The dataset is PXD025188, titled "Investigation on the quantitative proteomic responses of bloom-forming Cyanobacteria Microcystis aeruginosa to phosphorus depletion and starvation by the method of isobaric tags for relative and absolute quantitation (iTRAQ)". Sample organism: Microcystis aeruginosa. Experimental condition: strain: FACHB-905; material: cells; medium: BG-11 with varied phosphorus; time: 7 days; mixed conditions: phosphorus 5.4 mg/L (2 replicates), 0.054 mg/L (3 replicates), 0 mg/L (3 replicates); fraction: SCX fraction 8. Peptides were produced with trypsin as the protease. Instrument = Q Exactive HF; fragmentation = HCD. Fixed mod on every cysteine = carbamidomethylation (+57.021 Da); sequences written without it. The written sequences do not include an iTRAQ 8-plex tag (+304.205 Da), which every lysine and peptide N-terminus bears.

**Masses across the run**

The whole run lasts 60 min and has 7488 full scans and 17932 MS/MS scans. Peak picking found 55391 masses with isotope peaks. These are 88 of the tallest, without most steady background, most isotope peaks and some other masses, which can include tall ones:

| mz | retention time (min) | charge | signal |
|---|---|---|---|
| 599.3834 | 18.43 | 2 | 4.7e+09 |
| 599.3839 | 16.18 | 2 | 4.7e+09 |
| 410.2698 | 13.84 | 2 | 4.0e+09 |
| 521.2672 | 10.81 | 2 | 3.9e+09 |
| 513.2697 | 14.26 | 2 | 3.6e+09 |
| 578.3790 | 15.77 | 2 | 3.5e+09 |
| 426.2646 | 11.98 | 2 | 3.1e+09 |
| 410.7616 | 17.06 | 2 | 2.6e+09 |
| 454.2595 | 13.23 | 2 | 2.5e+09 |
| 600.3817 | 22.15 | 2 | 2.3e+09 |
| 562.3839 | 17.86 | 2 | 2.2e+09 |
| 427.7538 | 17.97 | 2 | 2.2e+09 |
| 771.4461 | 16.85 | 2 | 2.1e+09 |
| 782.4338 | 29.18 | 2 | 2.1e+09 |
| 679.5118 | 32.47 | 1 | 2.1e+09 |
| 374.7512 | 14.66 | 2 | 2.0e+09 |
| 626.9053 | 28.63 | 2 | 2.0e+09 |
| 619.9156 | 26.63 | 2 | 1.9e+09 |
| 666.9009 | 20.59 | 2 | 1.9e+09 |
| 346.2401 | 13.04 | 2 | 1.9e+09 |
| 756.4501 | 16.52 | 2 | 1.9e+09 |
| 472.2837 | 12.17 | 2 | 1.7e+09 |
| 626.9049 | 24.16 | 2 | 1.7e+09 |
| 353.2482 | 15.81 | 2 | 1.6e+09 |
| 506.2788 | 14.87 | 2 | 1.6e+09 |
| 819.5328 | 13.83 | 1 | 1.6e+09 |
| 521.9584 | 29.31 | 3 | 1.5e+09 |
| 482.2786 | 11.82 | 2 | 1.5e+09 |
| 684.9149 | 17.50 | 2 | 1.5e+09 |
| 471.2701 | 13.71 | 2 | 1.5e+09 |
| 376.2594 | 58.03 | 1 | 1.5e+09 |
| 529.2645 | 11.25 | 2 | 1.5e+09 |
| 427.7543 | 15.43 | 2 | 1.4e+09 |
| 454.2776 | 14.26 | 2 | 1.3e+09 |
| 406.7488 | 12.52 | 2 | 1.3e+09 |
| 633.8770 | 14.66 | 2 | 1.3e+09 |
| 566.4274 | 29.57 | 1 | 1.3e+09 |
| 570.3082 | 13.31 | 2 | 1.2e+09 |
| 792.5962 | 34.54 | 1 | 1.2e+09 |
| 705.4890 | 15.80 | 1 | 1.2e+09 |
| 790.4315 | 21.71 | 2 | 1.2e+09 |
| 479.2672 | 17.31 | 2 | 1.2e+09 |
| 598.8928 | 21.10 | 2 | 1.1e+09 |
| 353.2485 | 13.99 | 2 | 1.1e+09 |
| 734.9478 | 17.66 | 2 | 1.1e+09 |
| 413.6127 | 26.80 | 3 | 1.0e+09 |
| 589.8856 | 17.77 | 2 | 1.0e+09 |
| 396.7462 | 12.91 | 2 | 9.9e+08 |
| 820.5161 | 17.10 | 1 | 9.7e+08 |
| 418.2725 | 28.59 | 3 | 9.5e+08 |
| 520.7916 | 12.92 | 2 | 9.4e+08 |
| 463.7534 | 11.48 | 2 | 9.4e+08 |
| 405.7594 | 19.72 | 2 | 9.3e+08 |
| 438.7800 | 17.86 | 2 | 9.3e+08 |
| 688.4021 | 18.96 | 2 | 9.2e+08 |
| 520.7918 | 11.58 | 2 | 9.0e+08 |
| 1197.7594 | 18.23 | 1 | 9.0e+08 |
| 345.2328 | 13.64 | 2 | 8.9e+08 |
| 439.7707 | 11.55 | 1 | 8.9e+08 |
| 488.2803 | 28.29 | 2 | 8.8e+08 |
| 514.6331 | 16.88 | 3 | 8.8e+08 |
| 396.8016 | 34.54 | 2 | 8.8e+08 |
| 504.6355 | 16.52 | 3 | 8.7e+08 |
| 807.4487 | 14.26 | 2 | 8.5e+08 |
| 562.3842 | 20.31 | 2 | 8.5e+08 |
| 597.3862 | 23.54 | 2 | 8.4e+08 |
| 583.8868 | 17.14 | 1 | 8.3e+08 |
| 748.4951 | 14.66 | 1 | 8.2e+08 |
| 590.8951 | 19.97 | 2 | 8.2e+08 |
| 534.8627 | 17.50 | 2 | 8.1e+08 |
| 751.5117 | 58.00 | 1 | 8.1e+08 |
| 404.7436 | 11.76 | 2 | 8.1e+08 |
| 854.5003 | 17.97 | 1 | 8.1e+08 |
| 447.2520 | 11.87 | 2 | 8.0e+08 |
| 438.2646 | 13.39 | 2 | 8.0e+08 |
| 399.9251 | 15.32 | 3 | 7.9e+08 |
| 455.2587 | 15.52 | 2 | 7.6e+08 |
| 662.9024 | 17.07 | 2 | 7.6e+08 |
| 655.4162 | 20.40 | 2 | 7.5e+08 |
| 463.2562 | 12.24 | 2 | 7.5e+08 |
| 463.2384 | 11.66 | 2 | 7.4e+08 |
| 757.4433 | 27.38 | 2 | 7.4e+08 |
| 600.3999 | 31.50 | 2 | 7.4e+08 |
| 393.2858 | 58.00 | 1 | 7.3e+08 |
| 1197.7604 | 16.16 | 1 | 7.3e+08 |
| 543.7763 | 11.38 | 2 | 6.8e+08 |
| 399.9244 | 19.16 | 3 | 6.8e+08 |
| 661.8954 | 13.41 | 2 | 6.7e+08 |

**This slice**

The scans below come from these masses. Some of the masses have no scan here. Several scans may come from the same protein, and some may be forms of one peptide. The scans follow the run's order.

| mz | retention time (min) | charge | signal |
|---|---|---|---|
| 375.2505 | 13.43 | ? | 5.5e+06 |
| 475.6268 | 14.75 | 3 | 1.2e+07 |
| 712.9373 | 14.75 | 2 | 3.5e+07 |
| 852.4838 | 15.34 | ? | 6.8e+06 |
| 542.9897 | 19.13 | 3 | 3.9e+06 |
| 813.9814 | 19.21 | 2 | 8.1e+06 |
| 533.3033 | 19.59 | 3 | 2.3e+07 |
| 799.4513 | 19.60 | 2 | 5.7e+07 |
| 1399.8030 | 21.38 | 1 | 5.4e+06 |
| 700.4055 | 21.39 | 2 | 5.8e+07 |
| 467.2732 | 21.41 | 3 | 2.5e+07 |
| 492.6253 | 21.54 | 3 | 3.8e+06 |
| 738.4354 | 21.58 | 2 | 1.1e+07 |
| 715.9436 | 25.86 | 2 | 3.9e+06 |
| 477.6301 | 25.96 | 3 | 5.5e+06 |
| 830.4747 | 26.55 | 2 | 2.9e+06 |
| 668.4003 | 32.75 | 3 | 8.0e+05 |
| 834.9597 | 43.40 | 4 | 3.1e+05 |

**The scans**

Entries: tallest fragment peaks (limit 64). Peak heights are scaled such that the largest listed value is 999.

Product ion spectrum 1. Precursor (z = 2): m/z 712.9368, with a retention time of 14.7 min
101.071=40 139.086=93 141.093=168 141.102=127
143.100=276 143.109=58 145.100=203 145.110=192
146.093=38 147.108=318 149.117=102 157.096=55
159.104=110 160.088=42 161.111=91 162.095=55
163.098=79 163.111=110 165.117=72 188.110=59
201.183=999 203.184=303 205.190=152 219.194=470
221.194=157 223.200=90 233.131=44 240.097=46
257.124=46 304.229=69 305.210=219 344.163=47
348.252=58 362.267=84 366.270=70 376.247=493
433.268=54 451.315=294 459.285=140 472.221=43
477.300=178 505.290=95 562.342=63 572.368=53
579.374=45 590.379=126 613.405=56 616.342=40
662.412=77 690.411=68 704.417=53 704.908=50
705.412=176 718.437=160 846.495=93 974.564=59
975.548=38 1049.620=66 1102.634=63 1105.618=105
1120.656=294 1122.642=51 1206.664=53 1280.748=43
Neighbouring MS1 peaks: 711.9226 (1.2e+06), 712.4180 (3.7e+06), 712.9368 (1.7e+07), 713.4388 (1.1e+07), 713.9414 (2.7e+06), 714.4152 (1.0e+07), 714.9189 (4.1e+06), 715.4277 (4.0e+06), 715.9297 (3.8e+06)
Peptide call: ATLQQQK 0.99
Fragment annotation: 376.247 -> b1, 451.315 -> y1, 305.210 -> whole tag, 477.300 -> b2, 718.437 -> b4, 459.285 -> b2-H2O, 590.379 -> b3, 846.495 -> b5, 690.411 -> y3-NH3, 1049.620 -> y6, 562.342 -> y2-NH3, 348.252 -> a1, 572.368 -> b3-H2O, 704.417 -> precursor-NH3^2, 579.374 -> y2, 101.071 -> Q immonium

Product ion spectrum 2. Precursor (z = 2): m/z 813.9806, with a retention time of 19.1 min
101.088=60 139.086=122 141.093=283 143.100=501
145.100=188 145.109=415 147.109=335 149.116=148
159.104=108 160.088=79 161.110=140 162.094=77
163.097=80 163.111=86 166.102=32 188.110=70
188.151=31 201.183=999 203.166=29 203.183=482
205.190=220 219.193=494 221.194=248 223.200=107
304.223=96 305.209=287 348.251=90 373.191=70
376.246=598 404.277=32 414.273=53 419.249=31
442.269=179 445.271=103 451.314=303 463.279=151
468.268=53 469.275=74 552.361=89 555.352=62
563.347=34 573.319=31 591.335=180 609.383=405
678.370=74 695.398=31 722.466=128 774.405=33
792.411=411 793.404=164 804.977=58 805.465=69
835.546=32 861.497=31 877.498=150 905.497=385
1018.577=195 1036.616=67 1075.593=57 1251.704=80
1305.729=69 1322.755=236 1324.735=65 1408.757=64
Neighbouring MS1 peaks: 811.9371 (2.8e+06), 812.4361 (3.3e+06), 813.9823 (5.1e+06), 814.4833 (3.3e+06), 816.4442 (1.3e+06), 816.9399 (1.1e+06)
Peptide call: ASQSNLIGTK 0.99
Fragment annotation: 376.246 -> b1, 792.411 -> b5, 609.383 -> y3, 905.497 -> b6, 451.314 -> y1, 305.209 -> whole tag, 1018.577 -> b7, 591.335 -> b3, 463.279 -> b2, 877.498 -> a6, 722.466 -> y4, 445.271 -> b2-H2O, 348.251 -> a1, 552.361 -> y2, 1251.704 -> y9, 678.370 -> b4, 805.465 -> precursor-NH3^2, 1036.616 -> y7, 804.977 -> precursor-H2O^2, 1075.593 -> b8, 563.347 -> a3, 774.405 -> b5-H2O, 835.546 -> y5, 573.319 -> b3-H2O

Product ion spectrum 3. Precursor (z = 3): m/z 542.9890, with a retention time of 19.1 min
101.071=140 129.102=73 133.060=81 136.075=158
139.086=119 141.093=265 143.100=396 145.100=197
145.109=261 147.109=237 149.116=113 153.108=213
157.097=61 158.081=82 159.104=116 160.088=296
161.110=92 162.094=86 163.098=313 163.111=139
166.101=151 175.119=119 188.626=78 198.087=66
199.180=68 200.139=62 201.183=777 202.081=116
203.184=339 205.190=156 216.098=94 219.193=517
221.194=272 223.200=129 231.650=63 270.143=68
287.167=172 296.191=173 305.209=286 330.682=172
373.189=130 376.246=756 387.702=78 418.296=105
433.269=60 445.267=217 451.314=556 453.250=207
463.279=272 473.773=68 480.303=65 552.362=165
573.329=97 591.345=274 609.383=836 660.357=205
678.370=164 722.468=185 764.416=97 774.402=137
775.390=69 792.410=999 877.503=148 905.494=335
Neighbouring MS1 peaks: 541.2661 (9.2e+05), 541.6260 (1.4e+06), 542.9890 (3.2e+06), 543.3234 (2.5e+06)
Same neutral mass as scan 2, in a different charge state and at about the same time. Recurring here: that scan's b2, b4, b5, b6, y1, y2, y3 and y4.
Peptide call: ASQSNLIGTK 0.99
Fragment annotation: 792.410 -> b5, 609.383 -> y3, 376.246 -> b1, 451.314 -> y1, 905.494 -> b6, 305.209 -> whole tag, 463.279 -> b2, 445.267 -> b2-H2O, 660.357 -> b4-H2O, 722.468 -> y4, 296.191 -> y3-H2O^2, 552.362 -> y2, 678.370 -> b4, 877.503 -> a6, 101.071 -> Q immonium, 774.402 -> b5-H2O, 202.081 -> internal-SN, 764.416 -> a5, 573.329 -> b3-H2O, 216.098 -> internal-SQ, 775.390 -> b5-NH3, 198.087 -> internal-SQ-H2O

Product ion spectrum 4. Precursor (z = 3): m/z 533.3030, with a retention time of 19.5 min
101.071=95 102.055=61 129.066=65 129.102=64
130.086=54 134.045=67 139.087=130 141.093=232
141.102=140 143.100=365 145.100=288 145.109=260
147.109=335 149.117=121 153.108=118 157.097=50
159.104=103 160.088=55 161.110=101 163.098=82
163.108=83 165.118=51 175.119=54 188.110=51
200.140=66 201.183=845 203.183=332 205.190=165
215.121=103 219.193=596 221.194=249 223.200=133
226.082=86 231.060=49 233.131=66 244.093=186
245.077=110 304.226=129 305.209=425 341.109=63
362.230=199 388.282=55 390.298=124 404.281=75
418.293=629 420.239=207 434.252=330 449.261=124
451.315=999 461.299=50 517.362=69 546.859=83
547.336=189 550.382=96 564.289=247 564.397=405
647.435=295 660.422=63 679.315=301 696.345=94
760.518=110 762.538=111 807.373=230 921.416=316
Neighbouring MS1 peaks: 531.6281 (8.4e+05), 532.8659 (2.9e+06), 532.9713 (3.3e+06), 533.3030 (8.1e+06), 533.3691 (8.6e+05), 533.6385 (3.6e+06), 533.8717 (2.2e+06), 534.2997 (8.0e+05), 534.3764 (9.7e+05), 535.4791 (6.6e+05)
Peptide call: GSDDQNLLK 0.99
Fragment annotation: 451.315 -> y1, 305.209 -> whole tag, 564.397 -> y2, 921.416 -> b6, 679.315 -> b4, 564.289 -> b3, 807.373 -> b5, 362.230 -> b1, 449.261 -> b2, 101.071 -> Q immonium

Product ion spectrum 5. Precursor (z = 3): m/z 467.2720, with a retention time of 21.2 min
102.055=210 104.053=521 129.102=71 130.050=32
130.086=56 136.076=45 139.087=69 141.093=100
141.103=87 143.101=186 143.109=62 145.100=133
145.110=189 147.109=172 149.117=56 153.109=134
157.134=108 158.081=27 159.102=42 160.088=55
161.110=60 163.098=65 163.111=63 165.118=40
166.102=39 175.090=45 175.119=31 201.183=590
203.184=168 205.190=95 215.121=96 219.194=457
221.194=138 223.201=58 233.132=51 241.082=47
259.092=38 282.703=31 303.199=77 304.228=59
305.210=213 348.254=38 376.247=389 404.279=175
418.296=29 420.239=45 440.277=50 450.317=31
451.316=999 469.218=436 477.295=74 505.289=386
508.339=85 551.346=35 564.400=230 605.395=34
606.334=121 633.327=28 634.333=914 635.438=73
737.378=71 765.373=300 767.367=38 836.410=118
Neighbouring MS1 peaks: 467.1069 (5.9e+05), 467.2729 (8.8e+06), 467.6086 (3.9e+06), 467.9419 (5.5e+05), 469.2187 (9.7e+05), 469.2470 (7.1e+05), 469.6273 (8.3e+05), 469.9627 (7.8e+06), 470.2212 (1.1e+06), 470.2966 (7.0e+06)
Peptide call: AEEMAIK 0.85; or something unlisted 0.15
Fragment annotation: 451.316 -> y1, 634.333 -> b3, 104.053 -> M immonium, 376.247 -> b1, 505.289 -> b2, 765.373 -> b4, 564.400 -> y2, 305.210 -> whole tag, 102.055 -> E immonium, 606.334 -> a3, 836.410 -> b5, 477.295 -> a2, 635.438 -> y3, 737.378 -> a4, 241.082 -> internal-EE-H2O, 348.254 -> a1, 259.092 -> internal-EE, 282.703 -> y2^2

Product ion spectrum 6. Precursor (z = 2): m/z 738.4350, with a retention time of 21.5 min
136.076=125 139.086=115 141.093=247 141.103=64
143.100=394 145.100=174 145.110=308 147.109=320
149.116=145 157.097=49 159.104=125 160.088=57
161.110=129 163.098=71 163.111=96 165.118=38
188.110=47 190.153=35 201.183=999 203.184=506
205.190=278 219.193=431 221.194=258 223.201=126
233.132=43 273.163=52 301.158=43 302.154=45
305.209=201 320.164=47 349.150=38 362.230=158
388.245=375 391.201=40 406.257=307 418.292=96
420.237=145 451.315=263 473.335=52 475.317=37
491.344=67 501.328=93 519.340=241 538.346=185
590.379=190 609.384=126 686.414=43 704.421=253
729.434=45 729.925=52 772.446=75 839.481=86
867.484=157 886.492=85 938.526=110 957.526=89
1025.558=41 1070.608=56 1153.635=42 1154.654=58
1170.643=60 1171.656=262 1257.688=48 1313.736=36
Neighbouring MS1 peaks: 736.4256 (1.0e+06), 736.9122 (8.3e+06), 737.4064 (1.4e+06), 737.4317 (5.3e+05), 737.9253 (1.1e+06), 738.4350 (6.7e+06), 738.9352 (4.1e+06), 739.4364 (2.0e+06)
Peptide call: TLANYASK 0.98
Fragment annotation: 406.257 -> b1, 451.315 -> y1, 704.421 -> b4, 519.340 -> b2, 305.209 -> whole tag, 590.379 -> b3, 538.346 -> y2, 867.484 -> b5, 609.384 -> y3, 136.076 -> Y immonium, 938.526 -> b6, 501.328 -> b2-H2O, 957.526 -> y6, 886.492 -> y5, 772.446 -> y4, 491.344 -> a2, 1070.608 -> y7, 729.925 -> precursor-NH3^2, 729.434 -> precursor-H2O^2, 686.414 -> b4-H2O, 1025.558 -> b7, 349.150 -> internal-ANY

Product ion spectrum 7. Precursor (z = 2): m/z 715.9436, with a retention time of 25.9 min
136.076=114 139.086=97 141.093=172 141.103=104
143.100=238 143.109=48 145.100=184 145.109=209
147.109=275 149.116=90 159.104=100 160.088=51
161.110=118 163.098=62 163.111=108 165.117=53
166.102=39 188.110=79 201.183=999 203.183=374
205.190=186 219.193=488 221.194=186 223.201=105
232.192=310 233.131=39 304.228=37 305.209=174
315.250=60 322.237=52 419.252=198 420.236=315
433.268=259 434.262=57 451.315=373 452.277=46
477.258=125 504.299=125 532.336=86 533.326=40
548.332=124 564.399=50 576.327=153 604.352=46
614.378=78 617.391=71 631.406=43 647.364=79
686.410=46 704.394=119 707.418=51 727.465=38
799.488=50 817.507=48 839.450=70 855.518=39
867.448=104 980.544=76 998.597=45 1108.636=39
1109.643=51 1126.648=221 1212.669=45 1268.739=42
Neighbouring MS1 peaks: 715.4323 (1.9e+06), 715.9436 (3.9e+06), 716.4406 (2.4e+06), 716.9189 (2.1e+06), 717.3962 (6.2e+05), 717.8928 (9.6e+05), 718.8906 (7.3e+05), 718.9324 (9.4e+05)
Peptide call: QALSLYK 0.80; or something unlisted 0.20
Fragment annotation: 451.315 -> y1, 433.268 -> b1, 305.209 -> whole tag, 504.299 -> b2, 136.076 -> Y immonium, 614.378 -> y2, 617.391 -> b3, 707.418 -> precursor-NH3^2, 799.488 -> b5-H2O, 817.507 -> b5, 686.410 -> b4-H2O, 998.597 -> y6, 727.465 -> y3

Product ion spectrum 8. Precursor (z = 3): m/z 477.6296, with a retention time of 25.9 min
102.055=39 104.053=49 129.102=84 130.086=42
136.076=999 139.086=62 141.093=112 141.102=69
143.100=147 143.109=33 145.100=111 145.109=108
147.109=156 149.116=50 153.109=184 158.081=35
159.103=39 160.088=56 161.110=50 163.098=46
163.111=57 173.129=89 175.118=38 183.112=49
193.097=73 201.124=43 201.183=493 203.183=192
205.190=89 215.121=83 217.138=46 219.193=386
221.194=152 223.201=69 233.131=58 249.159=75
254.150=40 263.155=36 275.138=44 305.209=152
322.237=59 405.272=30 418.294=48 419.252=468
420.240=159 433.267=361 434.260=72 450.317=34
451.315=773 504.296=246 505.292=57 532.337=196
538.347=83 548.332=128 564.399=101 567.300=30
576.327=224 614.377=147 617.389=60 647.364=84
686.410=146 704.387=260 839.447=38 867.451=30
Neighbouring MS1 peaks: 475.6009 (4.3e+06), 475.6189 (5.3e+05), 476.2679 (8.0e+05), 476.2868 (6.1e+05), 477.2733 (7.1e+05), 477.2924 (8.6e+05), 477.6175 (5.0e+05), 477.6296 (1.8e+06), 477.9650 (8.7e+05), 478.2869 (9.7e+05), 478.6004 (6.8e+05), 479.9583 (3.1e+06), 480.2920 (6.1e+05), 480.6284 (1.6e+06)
Peptide call: QALSLYK 0.40; or something unlisted 0.60
Fragment annotation: 136.076 -> Y immonium, 451.315 -> y1, 433.267 -> b1, 614.377 -> y2, 686.410 -> b4-H2O, 617.389 -> b3, 405.272 -> a1

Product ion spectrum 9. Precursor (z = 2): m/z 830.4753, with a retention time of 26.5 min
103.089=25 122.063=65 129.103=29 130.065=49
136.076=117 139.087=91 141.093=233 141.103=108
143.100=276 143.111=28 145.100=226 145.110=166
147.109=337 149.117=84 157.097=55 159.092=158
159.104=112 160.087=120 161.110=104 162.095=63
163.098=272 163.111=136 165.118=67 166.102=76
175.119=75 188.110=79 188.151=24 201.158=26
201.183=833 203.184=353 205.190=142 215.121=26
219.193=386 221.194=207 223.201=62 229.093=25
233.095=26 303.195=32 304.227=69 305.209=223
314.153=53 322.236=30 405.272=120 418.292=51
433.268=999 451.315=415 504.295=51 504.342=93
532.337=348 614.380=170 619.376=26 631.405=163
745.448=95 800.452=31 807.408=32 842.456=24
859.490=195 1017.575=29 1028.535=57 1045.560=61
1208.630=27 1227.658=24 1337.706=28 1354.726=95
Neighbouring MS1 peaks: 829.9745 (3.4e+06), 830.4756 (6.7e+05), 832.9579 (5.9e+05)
Peptide call: QVVNNWYK picked at isotope +1 0.99
Fragment annotation: 433.268 -> b1, 451.315 -> y1, 532.337 -> b2, 305.209 -> whole tag, 859.490 -> b5, 614.380 -> y2, 631.405 -> b3, 159.092 -> W immonium, 405.272 -> a1, 136.076 -> Y immonium, 745.448 -> b4, 504.342 -> a2, 1045.560 -> b6, 1028.535 -> y5, 800.452 -> y3, 1017.575 -> a6, 1208.630 -> b7, 842.456 -> b5-NH3

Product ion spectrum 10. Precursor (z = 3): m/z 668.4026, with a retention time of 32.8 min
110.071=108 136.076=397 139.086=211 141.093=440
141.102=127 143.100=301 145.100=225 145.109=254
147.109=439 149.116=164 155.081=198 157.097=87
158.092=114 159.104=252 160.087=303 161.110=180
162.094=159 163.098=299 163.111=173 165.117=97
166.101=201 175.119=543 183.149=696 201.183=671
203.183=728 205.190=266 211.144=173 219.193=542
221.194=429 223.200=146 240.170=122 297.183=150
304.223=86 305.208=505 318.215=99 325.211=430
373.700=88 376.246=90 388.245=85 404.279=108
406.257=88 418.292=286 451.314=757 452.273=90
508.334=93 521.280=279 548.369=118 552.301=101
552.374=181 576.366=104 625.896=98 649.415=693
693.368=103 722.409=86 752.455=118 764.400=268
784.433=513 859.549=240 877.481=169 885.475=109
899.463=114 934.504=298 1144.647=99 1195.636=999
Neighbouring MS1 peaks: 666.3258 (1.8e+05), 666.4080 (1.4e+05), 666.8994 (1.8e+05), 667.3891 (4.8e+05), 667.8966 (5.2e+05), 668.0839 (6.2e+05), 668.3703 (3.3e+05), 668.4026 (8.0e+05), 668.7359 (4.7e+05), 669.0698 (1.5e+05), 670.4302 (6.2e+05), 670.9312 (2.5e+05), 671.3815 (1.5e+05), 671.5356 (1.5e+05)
Peptide call: TN(+0.98)ATAIGPIPLPTK 0.99
Fragment annotation: 451.314 -> y1, 649.415 -> y3, 305.208 -> whole tag, 325.211 -> y3^2, 934.504 -> b7, 521.280 -> b2, 764.400 -> b5, 859.549 -> y5, 877.481 -> b6, 693.368 -> b4, 1144.647 -> b9, 406.257 -> b1

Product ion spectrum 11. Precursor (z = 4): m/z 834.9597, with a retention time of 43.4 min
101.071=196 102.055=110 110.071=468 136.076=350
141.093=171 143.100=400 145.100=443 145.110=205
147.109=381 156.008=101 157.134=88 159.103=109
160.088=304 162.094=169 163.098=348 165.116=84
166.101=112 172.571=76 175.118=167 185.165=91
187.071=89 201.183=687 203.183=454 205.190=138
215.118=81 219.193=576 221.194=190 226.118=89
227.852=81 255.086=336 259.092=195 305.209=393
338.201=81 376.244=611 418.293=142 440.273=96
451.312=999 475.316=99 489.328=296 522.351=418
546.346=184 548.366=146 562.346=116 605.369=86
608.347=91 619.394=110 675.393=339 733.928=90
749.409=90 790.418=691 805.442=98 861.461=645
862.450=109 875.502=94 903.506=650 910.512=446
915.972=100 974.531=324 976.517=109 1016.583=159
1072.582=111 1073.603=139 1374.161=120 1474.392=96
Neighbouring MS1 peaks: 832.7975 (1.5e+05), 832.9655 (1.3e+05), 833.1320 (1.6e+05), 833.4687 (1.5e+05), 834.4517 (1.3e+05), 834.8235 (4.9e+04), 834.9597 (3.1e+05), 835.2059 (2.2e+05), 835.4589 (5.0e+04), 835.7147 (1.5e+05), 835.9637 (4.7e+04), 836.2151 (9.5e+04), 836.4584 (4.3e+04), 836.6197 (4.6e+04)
Peptide call: AIADDLIQSGQVLAVM(+15.99)GHGIDPFSQK picked at isotope +2 0.85; or something unlisted 0.15
Fragment annotation: 451.312 -> y1, 790.418 -> b5, 903.506 -> b6, 376.244 -> b1, 110.071 -> H immonium, 910.512 -> y5, 305.209 -> whole tag, 675.393 -> b4, 489.328 -> b2, 101.071 -> Q immonium, 1016.583 -> b7, 562.346 -> y2-NH3, 875.502 -> a6

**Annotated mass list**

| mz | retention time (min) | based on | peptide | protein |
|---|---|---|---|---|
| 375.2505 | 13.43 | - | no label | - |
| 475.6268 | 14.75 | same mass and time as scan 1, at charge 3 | ATLQQQK | rpsJ |
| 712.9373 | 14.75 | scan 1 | ATLQQQK | rpsJ |
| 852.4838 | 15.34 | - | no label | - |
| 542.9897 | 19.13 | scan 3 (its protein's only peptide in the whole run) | ASQSNLIGTK | Collagen-like protein (B0JJI6) (rests on one peptide) |
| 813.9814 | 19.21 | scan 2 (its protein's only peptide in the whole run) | ASQSNLIGTK | Collagen-like protein (B0JJI6) (rests on one peptide) |
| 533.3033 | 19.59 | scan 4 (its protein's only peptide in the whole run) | GSDDQNLLK | Uncharacterized protein (B0JWM0) (rests on one peptide) |
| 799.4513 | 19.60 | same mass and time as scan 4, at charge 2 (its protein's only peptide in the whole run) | GSDDQNLLK | Uncharacterized protein (B0JWM0) (rests on one peptide) |
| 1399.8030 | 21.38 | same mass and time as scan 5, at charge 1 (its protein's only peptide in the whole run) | AEEMAIK | rps1 (rests on one peptide) |
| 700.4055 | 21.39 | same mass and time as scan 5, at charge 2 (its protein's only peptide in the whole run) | AEEMAIK | rps1 (rests on one peptide) |
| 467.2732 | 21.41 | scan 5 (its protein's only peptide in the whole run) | AEEMAIK | rps1 (rests on one peptide) |
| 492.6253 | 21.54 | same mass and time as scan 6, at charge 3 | TLANYASK | Hydrophobic amino acid uptake ABC-transporter (B0JJQ3) |
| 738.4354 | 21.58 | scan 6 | TLANYASK | Hydrophobic amino acid uptake ABC-transporter (B0JJQ3) |
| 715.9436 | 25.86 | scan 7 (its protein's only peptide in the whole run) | QALSLYK (uncertain) | Helicase HerA central domain-containing protein (B0JUT2), if the peptide is right (rests on one peptide) |
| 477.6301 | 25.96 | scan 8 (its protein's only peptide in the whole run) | QALSLYK (only a guess) | Helicase HerA central domain-containing protein (B0JUT2), if the peptide is right (rests on one peptide) |
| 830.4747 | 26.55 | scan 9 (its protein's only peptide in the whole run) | QVVNNWYK picked at isotope +1 | Uncharacterized protein (B0JWM0) (rests on one peptide) |
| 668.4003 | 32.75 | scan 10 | TN(+0.98)ATAIGPIPLPTK | rpsJ |
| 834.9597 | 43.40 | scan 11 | AIADDLIQSGQVLAVM(+15.99)GHGIDPFSQK picked at isotope +2 | Hydrophobic amino acid uptake ABC-transporter (B0JJQ3) |

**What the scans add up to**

- Scans 1 and 10: 2 peptides of Small ribosomal subunit protein uS10 (rpsJ, B0JSD9). These scans cover residues 2-8 and 35-48 of its 105 residues.
- Scans 4 and 9: 2 peptides of Uncharacterized protein (MAE_18780, B0JWM0). These scans cover residues 34-41 and 44-52 of its 125 residues.
- Scans 6 and 11: 2 peptides of Hydrophobic amino acid uptake ABC-transporter (MAE_28730, B0JJQ3). These scans cover residues 244-269 and 320-327 of its 537 residues.